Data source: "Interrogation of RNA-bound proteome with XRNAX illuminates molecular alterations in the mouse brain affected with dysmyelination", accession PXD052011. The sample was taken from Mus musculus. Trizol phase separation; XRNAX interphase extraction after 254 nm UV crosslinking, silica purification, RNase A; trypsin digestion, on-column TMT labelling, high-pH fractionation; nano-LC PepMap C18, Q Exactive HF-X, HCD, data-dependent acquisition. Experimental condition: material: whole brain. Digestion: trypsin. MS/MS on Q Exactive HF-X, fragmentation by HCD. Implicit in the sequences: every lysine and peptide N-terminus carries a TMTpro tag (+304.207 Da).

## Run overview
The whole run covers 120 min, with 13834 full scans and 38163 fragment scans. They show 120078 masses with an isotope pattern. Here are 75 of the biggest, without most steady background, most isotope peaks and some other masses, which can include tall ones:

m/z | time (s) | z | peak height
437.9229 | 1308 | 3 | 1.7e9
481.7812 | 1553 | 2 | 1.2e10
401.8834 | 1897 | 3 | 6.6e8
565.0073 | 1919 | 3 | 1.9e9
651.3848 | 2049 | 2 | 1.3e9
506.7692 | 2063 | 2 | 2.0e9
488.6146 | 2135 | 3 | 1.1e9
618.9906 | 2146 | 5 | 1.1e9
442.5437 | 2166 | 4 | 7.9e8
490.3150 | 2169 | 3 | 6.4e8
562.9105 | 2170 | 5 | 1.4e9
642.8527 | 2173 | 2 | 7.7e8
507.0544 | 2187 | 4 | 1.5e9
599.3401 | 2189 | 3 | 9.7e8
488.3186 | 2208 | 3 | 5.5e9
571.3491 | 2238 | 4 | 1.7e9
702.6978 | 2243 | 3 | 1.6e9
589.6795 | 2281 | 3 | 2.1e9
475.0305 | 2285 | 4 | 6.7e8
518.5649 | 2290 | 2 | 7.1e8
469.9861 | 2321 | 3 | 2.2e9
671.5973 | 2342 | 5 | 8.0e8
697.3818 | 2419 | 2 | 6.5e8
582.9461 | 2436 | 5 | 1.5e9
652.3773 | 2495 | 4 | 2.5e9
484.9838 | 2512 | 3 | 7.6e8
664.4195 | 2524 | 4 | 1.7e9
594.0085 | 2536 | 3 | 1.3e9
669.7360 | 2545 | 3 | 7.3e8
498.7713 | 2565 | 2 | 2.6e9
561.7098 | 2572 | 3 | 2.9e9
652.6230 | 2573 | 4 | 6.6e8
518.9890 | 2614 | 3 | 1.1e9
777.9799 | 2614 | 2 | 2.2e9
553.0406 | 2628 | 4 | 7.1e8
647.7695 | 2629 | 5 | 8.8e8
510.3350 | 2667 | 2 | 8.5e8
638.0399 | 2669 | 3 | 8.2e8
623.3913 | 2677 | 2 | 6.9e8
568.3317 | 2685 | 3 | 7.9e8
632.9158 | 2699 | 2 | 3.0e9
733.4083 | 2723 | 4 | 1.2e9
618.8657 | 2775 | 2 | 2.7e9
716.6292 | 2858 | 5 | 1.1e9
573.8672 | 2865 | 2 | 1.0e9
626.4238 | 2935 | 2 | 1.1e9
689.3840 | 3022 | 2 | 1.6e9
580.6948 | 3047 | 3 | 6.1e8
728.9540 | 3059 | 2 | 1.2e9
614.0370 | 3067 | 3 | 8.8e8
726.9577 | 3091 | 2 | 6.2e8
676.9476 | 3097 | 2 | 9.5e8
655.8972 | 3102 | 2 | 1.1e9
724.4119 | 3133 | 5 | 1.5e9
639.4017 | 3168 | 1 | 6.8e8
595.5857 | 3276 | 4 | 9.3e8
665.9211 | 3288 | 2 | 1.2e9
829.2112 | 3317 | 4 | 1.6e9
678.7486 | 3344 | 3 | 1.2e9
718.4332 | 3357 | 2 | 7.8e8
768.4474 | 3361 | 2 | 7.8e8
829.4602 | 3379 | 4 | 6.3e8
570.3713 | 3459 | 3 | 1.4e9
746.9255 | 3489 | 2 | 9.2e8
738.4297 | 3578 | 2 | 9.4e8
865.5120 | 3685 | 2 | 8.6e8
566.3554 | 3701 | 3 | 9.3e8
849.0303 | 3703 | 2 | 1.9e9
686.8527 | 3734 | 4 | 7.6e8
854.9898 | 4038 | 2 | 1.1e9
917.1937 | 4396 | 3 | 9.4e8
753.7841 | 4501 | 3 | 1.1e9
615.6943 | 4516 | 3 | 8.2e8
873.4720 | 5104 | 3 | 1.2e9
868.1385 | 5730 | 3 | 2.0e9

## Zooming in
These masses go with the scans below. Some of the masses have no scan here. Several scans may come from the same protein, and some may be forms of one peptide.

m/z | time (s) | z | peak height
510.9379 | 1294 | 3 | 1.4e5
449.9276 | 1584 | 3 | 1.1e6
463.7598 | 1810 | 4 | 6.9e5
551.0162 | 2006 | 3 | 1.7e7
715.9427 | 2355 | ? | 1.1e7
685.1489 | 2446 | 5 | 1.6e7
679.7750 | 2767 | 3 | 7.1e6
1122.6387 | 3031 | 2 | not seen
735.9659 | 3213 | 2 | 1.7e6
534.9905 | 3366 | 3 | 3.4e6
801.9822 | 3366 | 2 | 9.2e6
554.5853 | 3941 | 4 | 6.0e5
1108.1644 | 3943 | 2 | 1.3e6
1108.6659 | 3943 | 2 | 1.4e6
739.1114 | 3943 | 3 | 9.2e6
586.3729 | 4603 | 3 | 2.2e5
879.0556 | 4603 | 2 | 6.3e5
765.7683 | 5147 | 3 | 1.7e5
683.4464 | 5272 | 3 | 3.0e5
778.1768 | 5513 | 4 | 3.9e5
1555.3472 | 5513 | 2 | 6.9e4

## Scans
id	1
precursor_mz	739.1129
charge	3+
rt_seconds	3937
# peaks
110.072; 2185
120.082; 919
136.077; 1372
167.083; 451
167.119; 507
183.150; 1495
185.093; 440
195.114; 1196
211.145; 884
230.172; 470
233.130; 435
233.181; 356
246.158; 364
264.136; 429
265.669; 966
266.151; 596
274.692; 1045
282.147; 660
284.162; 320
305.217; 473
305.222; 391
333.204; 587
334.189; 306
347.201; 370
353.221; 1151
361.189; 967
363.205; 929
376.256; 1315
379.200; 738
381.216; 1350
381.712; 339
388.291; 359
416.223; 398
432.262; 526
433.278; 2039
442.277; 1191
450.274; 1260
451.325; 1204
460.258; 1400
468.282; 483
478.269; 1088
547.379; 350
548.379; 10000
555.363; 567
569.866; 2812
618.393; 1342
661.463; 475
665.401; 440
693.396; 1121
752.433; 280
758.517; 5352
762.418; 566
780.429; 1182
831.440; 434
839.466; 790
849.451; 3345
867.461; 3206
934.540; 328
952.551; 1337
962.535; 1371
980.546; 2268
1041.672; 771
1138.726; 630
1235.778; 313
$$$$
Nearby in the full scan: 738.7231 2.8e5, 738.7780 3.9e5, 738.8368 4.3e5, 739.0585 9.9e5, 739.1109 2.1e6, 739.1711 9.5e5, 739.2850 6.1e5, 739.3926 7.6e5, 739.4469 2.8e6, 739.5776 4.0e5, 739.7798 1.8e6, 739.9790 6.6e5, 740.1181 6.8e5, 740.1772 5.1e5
Interpreted peaks: 451.325 = y1 +K, 548.379 = y2 +P, 274.692 = y2^2, 661.463 = y3 +L, 758.517 = y4 +P, 1041.672 = y7 +PSV, 1138.726 = y8 +P, 569.866 = y8^2, 1235.778 = y9 +P, 618.393 = y9^2, 376.256 = b1 +A, 433.278 = b2 +G, 693.396 = b4 +PY, 780.429 = b5 +S, 867.461 = b6 +S, 980.546 = b7 +L, 762.418 = b5-H2O, 849.451 = b6-H2O, 962.535 = b7-H2O, 665.401 = a4, 752.433 = a5, 839.466 = a6, 952.551 = a7, 167.083 = int(PS-H2O), 167.119 = int(PP-CO), 183.150 = int(LP-CO), 185.093 = int(PS), 195.114 = int(PP), 211.145 = int(LP), 264.136 = int(PPS-H2O), 266.151 = int(PSV-H2O), 282.147 = int(PPS), 284.162 = int(PSV), 379.200 = int(PPPS), 381.216 = int(PPSV), 478.269 = int(PPPSV), 136.077 = imm(Y), 305.217 = tag ion
Possible identities:
- AGPYSSLPPPSVPLPK 99%
Protein: EG331392 protein (Gm5124, B2RQA0)

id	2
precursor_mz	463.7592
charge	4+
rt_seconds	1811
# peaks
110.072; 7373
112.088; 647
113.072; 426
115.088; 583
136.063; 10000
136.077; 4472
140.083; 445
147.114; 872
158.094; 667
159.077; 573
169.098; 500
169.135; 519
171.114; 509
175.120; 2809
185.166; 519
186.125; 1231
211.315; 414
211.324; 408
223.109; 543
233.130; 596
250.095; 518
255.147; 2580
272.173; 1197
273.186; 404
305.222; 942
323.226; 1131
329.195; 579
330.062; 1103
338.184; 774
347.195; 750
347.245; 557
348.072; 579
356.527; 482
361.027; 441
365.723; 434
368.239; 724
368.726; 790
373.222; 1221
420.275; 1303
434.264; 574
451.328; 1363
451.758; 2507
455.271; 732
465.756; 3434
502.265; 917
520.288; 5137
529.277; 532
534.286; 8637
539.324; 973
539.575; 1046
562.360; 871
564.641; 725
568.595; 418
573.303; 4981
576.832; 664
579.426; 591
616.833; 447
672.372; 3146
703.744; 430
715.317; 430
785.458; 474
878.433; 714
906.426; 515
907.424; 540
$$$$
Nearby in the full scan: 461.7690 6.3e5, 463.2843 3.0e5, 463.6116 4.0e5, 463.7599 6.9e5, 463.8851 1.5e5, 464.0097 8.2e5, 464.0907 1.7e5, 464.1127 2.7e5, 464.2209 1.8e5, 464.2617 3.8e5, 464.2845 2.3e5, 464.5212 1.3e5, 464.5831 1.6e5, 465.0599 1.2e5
Interpreted peaks: 175.120 = y1 +R, 272.173 = y2 +P, 373.222 = y3 +T, 502.265 = y4 +E, 573.303 = y5 +A, 672.372 = y6 +V, 785.458 = y7 +I, 434.264 = b1 +E, 465.756 = b6^2, 534.286 = b7^2 +H, 356.527 = b7^3, 158.094 = y1-NH3, 255.147 = y2-NH3, 171.114 = int(VA), 110.072 = imm(H), 112.088 = imm(R-NH3)
Possible identities:
- EDRPGAHIVAETPR 99%
Protein: Serine/arginine repetitive matrix protein 3 (Srrm3, Q80WV7)

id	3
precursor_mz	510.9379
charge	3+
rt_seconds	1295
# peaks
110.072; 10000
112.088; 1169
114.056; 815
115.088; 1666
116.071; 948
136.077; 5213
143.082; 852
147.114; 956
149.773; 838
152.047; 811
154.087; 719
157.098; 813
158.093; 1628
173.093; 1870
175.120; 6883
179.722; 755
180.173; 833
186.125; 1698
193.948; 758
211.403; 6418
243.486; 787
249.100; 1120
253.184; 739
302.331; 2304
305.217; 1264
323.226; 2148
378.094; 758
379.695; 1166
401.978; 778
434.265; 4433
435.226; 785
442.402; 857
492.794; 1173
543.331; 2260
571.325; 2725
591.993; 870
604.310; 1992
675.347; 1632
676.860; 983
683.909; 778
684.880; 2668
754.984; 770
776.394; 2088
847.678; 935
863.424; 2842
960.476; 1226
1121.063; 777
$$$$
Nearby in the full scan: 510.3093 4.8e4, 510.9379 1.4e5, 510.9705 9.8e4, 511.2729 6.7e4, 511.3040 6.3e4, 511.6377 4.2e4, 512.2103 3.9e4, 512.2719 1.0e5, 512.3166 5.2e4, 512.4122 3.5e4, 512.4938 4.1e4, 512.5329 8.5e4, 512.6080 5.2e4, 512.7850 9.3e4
Interpreted peaks: 175.120 = y1 +R, 604.310 = y5, 675.347 = y6 +A, 776.394 = y7 +T, 863.424 = y8 +S, 960.476 = y9 +P, 434.265 = b1 +E, 571.325 = b2 +H, 158.093 = y1-NH3, 379.695 = y7-H2O^2, 543.331 = a2, 173.093 = int(TA), 110.072 = imm(H), 112.088 = imm(R-NH3), 305.217 = tag ion
Possible identities:
- EHPSTANTVDR 99%
Protein: Mu-type opioid receptor (Oprm1, P42866)

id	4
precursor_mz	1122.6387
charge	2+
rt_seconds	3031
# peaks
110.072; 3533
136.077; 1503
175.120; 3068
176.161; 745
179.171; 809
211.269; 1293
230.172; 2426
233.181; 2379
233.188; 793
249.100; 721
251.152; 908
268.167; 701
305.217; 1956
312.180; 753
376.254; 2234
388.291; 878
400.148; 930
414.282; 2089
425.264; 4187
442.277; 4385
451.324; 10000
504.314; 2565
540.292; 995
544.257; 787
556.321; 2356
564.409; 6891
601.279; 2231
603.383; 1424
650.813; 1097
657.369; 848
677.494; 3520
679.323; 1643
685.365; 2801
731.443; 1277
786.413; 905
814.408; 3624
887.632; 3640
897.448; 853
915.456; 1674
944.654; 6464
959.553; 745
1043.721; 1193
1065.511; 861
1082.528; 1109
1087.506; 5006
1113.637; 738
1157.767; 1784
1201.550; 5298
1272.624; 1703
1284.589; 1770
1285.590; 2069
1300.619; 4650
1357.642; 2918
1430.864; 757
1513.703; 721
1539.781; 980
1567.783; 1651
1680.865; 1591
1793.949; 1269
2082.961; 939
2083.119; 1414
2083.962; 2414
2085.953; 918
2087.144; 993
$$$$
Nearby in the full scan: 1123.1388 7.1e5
Interpreted peaks: 451.324 = y1 +K, 564.409 = y2 +I, 677.494 = y3 +I, 887.632 = y5 +PL, 944.654 = y6 +G, 1043.721 = y7 +V, 1157.767 = y8 +N, 1430.864 = y11 +TGD, 442.277 = b1 +H, 556.321 = b2 +N, 685.365 = b3 +E, 814.408 = b4 +E, 915.456 = b5 +T, 1087.506 = b7 +GD, 544.257 = b7^2, 1201.550 = b8 +N, 601.279 = b8^2, 1300.619 = b9 +V, 650.813 = b9^2, 1357.642 = b10 +G, 679.323 = b10^2, 1567.783 = b12 +PL, 1680.865 = b13 +I, 1793.949 = b14 +I, 897.448 = b5-H2O, 414.282 = a1, 657.369 = a3, 786.413 = a4, 1272.624 = a9, 1539.781 = a12, 1113.637 = prec-H2O^2, 268.167 = int(GPL), 110.072 = imm(H), 305.217 = tag ion
Possible identities:
- HNEETGDNVGPLIIK 99%
Protein: CDGSH iron-sulfur domain-containing protein 1 (Cisd1, Q91WS0)

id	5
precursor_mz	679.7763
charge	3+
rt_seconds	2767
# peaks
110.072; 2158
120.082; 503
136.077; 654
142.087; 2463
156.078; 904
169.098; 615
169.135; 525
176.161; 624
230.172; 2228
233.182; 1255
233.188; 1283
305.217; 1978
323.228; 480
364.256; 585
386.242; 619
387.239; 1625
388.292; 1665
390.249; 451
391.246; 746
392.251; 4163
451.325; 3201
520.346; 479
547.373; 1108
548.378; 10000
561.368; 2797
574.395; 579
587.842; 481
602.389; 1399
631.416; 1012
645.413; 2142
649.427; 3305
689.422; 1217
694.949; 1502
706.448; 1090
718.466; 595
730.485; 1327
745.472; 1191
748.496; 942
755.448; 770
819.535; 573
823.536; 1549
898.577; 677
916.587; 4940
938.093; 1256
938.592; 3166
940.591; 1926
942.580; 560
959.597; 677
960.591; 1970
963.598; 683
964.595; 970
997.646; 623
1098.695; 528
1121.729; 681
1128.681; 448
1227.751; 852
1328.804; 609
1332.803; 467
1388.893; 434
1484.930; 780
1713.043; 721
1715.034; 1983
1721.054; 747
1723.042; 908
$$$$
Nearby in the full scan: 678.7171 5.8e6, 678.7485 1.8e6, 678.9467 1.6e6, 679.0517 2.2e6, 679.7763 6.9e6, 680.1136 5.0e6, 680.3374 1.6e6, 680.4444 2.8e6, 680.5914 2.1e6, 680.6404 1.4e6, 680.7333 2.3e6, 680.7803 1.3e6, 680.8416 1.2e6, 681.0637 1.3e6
Interpreted peaks: 451.325 = y1 +K, 548.378 = y2 +P, 649.427 = y3 +T, 748.496 = y4 +V, 819.535 = y5 +A, 916.587 = y6 +P, 718.466 = y8^2 +SK, 823.536 = y10^2 +PL, 392.251 = b1 +S, 602.389 = b3 +PL, 689.422 = b4 +S, 1121.729 = b5 +K, 561.368 = b5^2, 645.413 = b7^2 +PA, 1388.893 = b8 +V, 694.949 = b8^2, 745.472 = b9^2 +T, 631.416 = y3-H2O, 730.485 = y4-H2O, 898.577 = y6-H2O, 364.256 = a1, 574.395 = a3, 169.098 = int(PA), 520.346 = int(SK), 305.217 = tag ion
Possible identities:
- SPLSKPAVTPK 99%
Protein: EG331392 protein (Gm5124, B2RQA0)

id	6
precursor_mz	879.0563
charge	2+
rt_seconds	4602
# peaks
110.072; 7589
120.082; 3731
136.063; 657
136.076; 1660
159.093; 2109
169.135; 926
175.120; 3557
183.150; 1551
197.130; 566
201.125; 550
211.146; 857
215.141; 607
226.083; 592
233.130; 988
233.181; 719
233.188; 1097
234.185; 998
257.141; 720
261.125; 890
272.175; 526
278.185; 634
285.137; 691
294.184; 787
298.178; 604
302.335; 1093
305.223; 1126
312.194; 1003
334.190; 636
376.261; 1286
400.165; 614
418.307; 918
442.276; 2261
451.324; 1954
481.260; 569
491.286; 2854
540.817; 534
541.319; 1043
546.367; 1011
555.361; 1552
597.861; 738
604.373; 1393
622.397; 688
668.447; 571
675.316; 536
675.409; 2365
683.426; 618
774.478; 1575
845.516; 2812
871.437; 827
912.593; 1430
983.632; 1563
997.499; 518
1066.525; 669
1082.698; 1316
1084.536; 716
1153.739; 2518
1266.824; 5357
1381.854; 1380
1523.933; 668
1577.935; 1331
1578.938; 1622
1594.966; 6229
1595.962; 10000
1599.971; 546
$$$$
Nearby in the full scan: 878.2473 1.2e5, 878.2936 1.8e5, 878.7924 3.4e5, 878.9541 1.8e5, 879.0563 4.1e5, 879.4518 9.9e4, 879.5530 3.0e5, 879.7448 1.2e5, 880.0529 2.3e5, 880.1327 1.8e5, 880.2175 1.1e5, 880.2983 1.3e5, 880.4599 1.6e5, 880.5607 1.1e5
Interpreted peaks: 175.120 = y1 +R, 912.593 = y8, 983.632 = y9 +A, 1082.698 = y10 +V, 1153.739 = y11 +A, 1266.824 = y12 +I, 1381.854 = y13 +D, 376.261 = b1 +A, 491.286 = b2 +D, 604.373 = b3 +I, 675.409 = b4 +A, 774.478 = b5 +V, 845.516 = b6 +A, 294.184 = int(PLT-H2O), 312.194 = int(PLT)
Possible identities:
- ADIAVAPLTITLVR 99%
Protein: Glutamate receptor 3 (Gria3, Q9Z2W9)

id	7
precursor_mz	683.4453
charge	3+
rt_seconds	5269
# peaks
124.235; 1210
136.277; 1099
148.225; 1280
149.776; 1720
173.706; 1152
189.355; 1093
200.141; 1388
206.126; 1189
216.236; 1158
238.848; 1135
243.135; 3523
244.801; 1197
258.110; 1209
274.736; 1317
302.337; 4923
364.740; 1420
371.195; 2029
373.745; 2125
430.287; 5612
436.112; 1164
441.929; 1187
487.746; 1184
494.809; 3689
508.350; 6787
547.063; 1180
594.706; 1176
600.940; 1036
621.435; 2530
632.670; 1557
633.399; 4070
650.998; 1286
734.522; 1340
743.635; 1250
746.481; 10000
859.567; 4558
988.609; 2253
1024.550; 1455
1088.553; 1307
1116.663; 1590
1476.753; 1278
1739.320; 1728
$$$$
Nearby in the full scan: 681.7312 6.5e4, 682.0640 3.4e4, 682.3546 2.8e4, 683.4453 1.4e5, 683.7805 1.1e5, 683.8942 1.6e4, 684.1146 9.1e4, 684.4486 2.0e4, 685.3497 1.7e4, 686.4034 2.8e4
Interpreted peaks: 508.350 = y2 +GK, 621.435 = y3 +L, 734.522 = y4 +I, 633.399 = b3 +INT, 746.481 = b4 +I, 859.567 = b5 +L, 988.609 = b6 +E, 1116.663 = b7 +Q, 371.195 = int(LEQ)
Possible identities:
- INTILEQVVILGK 99%
Protein: Glutamate receptor 3 (Gria3, Q9Z2W9)

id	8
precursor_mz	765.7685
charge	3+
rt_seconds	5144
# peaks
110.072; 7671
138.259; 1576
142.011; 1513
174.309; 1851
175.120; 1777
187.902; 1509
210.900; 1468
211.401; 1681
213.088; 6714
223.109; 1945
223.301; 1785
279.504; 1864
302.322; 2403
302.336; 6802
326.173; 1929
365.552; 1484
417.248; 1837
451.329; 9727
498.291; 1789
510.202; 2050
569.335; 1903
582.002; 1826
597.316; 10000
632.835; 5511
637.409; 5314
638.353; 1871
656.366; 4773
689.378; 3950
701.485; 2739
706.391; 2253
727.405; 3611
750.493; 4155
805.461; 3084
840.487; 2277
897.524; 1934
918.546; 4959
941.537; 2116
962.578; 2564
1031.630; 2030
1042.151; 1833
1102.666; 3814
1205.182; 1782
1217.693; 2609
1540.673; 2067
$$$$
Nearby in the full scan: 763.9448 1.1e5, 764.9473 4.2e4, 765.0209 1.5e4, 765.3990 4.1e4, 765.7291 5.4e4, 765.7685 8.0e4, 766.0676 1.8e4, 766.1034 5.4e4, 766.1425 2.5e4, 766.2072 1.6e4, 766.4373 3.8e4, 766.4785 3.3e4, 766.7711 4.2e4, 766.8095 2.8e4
Interpreted peaks: 175.120 = y1 +R, 706.391 = y6, 805.461 = y7 +V, 918.546 = y8 +L, 1031.630 = y9 +I, 1102.666 = y10 +A, 1217.693 = y11 +D, 569.335 = b2 +YT, 656.366 = b3 +S, 727.405 = b4 +A, 840.487 = b5 +L, 941.537 = b6 +T, 597.316 = b8^2 +HD, 632.835 = b9^2 +A, 689.378 = b10^2 +I, 638.353 = b3-H2O, 110.072 = imm(H)
Possible identities:
- YTSALTHDAILVIAEAFR 99%
Protein: Glutamate receptor 3 (Gria3, Q9Z2W9)

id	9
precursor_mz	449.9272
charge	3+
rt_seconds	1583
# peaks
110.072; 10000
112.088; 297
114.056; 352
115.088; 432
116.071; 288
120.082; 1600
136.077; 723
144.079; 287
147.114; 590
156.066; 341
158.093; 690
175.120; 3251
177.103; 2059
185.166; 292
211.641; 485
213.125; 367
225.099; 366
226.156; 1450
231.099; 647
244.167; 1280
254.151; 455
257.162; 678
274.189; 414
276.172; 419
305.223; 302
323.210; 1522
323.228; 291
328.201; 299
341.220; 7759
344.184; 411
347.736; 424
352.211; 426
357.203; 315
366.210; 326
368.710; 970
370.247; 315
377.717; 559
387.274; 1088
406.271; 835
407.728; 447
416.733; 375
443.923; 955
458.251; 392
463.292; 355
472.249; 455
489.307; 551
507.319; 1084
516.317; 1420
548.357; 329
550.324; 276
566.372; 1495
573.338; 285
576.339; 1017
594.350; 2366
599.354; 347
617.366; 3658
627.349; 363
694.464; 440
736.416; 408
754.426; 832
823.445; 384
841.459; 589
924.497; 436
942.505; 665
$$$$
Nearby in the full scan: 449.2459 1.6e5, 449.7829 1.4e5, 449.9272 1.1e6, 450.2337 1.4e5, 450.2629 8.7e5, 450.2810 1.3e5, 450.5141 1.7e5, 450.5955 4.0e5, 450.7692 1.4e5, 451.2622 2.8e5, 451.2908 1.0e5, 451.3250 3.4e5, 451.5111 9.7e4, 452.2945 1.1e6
Interpreted peaks: 175.120 = y1 +R, 274.189 = y2 +V, 387.274 = y3 +L, 516.317 = y4 +E, 617.366 = y5 +T, 754.426 = y6 +H, 377.717 = y6^2, 841.459 = y7 +S, 942.505 = y8 +T, 507.319 = b2 +TT, 594.350 = b3 +S, 366.210 = b4^2 +H, 416.733 = b5^2 +T, 158.093 = y1-NH3, 257.162 = y2-NH3, 370.247 = y3-NH3, 599.354 = y5-H2O, 736.416 = y6-H2O, 368.710 = y6-H2O^2, 823.445 = y7-H2O, 924.497 = y8-H2O, 489.307 = b2-H2O, 576.339 = b3-H2O, 357.203 = b4-H2O^2, 407.728 = b5-H2O^2, 472.249 = b6-H2O^2, 443.923 = prec-H2O^3, 225.099 = int(SH), 231.099 = int(TE), 344.184 = int(TEL), 110.072 = imm(H), 112.088 = imm(R-NH3)
Possible identities:
- TTSHTELVR 99%
Protein: Seizure 6-like protein (Sez6l, Q6P1D5)

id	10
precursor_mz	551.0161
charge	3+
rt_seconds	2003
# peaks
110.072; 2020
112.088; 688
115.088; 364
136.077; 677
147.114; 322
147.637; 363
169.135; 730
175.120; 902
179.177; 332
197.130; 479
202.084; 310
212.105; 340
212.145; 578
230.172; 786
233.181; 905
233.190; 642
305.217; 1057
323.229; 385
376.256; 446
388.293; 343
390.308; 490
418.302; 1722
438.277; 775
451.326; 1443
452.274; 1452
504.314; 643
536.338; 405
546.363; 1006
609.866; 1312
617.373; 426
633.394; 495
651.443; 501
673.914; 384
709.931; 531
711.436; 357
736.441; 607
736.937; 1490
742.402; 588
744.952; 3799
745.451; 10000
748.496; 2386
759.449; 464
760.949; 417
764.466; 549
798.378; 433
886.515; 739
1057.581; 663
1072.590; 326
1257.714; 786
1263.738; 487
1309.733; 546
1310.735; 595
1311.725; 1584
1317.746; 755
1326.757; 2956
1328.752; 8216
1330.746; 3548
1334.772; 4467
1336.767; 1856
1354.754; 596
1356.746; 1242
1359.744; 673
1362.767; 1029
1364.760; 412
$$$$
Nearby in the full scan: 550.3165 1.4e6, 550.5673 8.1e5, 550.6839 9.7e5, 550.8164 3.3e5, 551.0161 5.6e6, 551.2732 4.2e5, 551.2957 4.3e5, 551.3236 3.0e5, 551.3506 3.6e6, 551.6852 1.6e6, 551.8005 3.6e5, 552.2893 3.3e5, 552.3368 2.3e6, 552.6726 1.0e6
Interpreted peaks: 451.326 = y1 +K, 651.443 = y3 +VT, 748.496 = y4 +P, 617.373 = y8^2, 418.302 = b1 +L, 546.363 = b2 +Q, 633.394 = b3 +S, 452.274 = b5^2 +NR, 886.515 = b5-NH3, 390.308 = a1, 112.088 = imm(R-NH3), 305.217 = tag ion
Possible identities:
- LQSNRPVTK 90%
Protein: EG331392 protein (Gm5124, B2RQA0)

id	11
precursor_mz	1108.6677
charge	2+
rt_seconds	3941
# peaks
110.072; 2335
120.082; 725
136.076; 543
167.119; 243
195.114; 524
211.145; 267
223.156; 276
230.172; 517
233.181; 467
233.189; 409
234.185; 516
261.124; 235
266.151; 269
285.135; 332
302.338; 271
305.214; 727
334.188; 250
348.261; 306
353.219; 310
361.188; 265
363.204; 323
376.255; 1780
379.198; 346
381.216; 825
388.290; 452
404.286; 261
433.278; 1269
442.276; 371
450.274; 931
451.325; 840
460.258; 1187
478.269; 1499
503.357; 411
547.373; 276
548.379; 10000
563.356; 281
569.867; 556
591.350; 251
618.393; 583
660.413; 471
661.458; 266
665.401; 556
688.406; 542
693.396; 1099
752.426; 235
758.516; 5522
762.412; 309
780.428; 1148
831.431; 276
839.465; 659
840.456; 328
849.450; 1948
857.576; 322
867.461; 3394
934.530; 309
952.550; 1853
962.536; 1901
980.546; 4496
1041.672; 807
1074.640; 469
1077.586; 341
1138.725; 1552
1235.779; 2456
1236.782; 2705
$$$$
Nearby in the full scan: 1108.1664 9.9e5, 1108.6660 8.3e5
Interpreted peaks: 451.325 = y1 +K, 548.379 = y2 +P, 661.458 = y3 +L, 758.516 = y4 +P, 1041.672 = y7 +PSV, 1138.725 = y8 +P, 569.867 = y8^2, 1235.779 = y9 +P, 618.393 = y9^2, 376.255 = b1 +A, 433.278 = b2 +G, 693.396 = b4 +PY, 780.428 = b5 +S, 867.461 = b6 +S, 980.546 = b7 +L, 762.412 = b5-H2O, 849.450 = b6-H2O, 962.536 = b7-H2O, 348.261 = a1, 665.401 = a4, 839.465 = a6, 952.550 = a7, 167.119 = int(PP-CO), 195.114 = int(PP), 211.145 = int(LP), 261.124 = int(PY), 379.198 = int(PPPS), 381.216 = int(PPSV), 478.269 = int(PPPSV), 136.076 = imm(Y), 1236.782 = y9 isotope
Possible identities:
- AGPYSSLPPPSVPLPK with an M+1 precursor 99%
Protein: EG331392 protein (Gm5124, B2RQA0)

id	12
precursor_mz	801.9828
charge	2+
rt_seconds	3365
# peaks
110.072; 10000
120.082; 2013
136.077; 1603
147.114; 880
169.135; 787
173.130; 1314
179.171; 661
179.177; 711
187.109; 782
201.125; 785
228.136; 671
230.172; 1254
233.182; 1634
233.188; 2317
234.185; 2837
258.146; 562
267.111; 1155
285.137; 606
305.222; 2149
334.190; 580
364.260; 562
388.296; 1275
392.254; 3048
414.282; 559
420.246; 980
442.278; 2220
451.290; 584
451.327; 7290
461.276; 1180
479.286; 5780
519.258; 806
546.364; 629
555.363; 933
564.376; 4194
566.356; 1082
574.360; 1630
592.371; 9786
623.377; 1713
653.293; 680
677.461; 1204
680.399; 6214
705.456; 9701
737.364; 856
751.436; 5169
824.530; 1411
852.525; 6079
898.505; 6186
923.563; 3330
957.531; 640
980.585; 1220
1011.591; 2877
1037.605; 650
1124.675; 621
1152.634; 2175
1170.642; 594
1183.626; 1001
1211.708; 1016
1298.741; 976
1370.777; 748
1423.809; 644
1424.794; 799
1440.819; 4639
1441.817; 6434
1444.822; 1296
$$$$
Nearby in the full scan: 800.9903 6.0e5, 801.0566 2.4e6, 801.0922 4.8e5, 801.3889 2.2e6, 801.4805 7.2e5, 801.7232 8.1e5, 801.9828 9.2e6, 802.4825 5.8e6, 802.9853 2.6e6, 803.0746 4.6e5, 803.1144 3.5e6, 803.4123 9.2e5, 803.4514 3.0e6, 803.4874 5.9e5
Interpreted peaks: 451.327 = y1 +K, 566.356 = y2 +D, 623.377 = y3 +G, 680.399 = y4 +G, 751.436 = y5 +A, 898.505 = y6 +F, 1011.591 = y7 +I, 1124.675 = y8 +I, 1211.708 = y9 +S, 392.254 = b1 +S, 479.286 = b2 +S, 592.371 = b3 +I, 705.456 = b4 +I, 852.525 = b5 +F, 923.563 = b6 +A, 980.585 = b7 +G, 1037.605 = b8 +G, 1152.634 = b9 +D, 461.276 = b2-H2O, 574.360 = b3-H2O, 364.260 = a1, 451.290 = a2, 564.376 = a3, 677.461 = a4, 824.530 = a5, 173.130 = int(SI-CO), 201.125 = int(SI), 120.082 = imm(F)
Possible identities:
- SSIIFAGGDK 99%
Protein: Neuronal growth regulator 1 (Negr1, Q80Z24)

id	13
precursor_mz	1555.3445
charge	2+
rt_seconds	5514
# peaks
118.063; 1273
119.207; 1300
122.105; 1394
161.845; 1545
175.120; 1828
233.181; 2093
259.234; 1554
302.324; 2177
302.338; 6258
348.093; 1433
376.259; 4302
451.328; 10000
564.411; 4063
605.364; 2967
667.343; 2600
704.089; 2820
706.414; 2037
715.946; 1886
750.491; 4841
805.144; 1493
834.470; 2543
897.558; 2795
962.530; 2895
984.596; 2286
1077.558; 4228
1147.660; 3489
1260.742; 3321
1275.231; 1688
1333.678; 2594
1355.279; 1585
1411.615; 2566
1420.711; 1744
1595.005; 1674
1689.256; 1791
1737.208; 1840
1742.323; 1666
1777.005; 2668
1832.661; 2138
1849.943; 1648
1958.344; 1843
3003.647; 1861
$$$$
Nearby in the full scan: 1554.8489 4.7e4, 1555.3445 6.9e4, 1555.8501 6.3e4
Interpreted peaks: 451.328 = y1 +K, 564.411 = y2 +L, 750.491 = y3 +W, 897.558 = y4 +F, 984.596 = y5 +S, 1147.660 = y6 +Y, 1260.742 = y7 +I, 376.259 = b1 +A, 605.364 = b4 +TGA, 706.414 = b5 +T, 834.470 = b6 +Q, 962.530 = b7 +Q, 1077.558 = b8 +D, 1333.678 = b11 +ANA, 1420.711 = b12 +S
Possible identities:
- ATGATQQDANASSLLDIYSFWLK with an M+1 precursor 99%
Protein: EG331392 protein (Gm5124, B2RQA0)

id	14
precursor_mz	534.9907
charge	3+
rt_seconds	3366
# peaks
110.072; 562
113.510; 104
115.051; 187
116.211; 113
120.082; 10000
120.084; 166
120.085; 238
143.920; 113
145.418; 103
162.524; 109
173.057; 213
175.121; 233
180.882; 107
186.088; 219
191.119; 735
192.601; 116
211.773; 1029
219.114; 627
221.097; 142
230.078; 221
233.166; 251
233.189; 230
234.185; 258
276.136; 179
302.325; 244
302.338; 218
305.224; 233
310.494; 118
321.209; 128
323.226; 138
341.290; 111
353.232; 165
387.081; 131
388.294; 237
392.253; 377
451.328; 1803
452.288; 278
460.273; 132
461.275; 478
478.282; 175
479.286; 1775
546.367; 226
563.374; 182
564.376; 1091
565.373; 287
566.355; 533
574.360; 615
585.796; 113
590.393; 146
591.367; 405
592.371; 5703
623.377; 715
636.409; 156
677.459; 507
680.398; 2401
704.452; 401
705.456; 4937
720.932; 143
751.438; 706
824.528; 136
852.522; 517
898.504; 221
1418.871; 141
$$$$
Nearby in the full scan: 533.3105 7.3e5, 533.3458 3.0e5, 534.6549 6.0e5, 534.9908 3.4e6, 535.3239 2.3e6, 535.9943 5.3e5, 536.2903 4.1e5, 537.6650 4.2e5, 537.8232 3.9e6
The same neutral mass as scan 12, in a different charge state and at about the same time. Recurring here: that scan's b4, b5, y1, y2, y3, y4, y5 and y6.
Interpreted peaks: 451.328 = y1 +K, 566.355 = y2 +D, 623.377 = y3 +G, 680.398 = y4 +G, 751.438 = y5 +A, 898.504 = y6 +F, 392.253 = b1 +S, 479.286 = b2 +S, 592.371 = b3 +I, 705.456 = b4 +I, 852.522 = b5 +F, 461.275 = b2-H2O, 574.360 = b3-H2O, 564.376 = a3, 677.459 = a4, 824.528 = a5, 115.051 = int(GG), 173.057 = int(GD), 186.088 = int(AGG), 191.119 = int(FA-CO), 219.114 = int(FA), 230.078 = int(GGD), 276.136 = int(FAG), 120.082 = imm(F)
Possible identities:
- SSIIFAGGDK 99%
Protein: Neuronal growth regulator 1 (Negr1, Q80Z24)

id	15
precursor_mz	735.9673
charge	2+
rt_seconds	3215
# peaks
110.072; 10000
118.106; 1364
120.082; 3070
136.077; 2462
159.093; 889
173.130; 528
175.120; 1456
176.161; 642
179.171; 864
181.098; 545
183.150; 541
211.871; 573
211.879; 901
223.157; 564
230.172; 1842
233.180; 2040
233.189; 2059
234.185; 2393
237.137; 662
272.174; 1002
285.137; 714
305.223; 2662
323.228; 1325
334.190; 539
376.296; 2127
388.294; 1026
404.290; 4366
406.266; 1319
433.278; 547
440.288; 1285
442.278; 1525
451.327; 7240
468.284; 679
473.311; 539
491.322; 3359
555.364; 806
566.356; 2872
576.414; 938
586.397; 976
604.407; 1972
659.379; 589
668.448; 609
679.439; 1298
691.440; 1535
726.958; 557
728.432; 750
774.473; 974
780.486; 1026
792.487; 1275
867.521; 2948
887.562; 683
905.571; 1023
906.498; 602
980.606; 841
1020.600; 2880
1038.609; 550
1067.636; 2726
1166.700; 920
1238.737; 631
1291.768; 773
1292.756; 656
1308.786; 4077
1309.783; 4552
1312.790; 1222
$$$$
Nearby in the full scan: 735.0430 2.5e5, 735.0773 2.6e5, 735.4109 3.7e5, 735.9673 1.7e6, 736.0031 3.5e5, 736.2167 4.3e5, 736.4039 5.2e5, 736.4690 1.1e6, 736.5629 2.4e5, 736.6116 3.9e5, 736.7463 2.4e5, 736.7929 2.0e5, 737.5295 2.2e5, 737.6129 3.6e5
Interpreted peaks: 451.327 = y1 +K, 566.356 = y2 +N(deam), 679.439 = y3 +L, 780.486 = y4 +T, 867.521 = y5 +S, 980.606 = y6 +I, 1067.636 = y7 +S, 404.290 = b1 +V, 491.322 = b2 +S, 604.407 = b3 +I, 691.440 = b4 +S, 792.487 = b5 +T, 905.571 = b6 +L, 1020.600 = b7 +N(deam), 473.311 = b2-H2O, 586.397 = b3-H2O, 774.473 = b5-H2O, 887.562 = b6-H2O, 376.296 = a1, 576.414 = a3, 726.958 = prec-H2O^2
Possible identities:
- VSISTLN(deam)K 99%
Protein: Neuronal growth regulator 1 (Negr1, Q80Z24)

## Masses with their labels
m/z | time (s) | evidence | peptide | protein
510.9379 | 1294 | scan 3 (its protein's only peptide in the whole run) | EHPSTANTVDR | Oprm1 (rests on one peptide)
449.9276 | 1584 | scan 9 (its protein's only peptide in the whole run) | TTSHTELVR | Sez6l (rests on one peptide)
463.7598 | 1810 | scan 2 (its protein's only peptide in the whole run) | EDRPGAHIVAETPR | Srrm3 (rests on one peptide)
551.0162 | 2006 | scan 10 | LQSNRPVTK | EG331392 protein (B2RQA0)
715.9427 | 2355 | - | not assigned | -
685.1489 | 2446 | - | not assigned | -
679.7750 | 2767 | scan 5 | SPLSKPAVTPK | EG331392 protein (B2RQA0)
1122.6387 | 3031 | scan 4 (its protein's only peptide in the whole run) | HNEETGDNVGPLIIK | Cisd1 (rests on one peptide)
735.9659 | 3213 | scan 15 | VSISTLN(deam)K | Negr1
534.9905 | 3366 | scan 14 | SSIIFAGGDK | Negr1
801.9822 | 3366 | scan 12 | SSIIFAGGDK | Negr1
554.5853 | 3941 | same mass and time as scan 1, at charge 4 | AGPYSSLPPPSVPLPK | EG331392 protein (B2RQA0)
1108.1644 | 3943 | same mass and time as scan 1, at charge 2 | AGPYSSLPPPSVPLPK | EG331392 protein (B2RQA0)
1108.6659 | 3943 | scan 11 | AGPYSSLPPPSVPLPK with an M+1 precursor | EG331392 protein (B2RQA0)
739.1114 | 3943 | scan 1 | AGPYSSLPPPSVPLPK | EG331392 protein (B2RQA0)
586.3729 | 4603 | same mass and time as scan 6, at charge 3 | ADIAVAPLTITLVR | Gria3
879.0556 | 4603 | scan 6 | ADIAVAPLTITLVR | Gria3
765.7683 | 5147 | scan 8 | YTSALTHDAILVIAEAFR | Gria3
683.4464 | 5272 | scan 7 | INTILEQVVILGK | Gria3
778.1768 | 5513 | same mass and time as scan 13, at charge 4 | ATGATQQDANASSLLDIYSFWLK with an M+1 precursor | EG331392 protein (B2RQA0)
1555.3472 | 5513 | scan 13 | ATGATQQDANASSLLDIYSFWLK with an M+1 precursor | EG331392 protein (B2RQA0)

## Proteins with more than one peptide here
- Scans 1, 5, 10, 11 and 13: 4 peptides of EG331392 protein (Gm5124, B2RQA0). These scans cover residues 37-59, 68-76, 298-313 and 394-404 of its 509 residues.
- Scans 6, 7 and 8: 3 peptides of Glutamate receptor 3 (Gria3, Q9Z2W9). These scans cover residues 220-232, 299-316 and 496-509 of its 888 residues.
- Scans 12, 14 and 15: 2 peptides of Neuronal growth regulator 1 (Negr1, Q80Z24). These scans cover residues 69-78 and 85-92 of its 348 residues.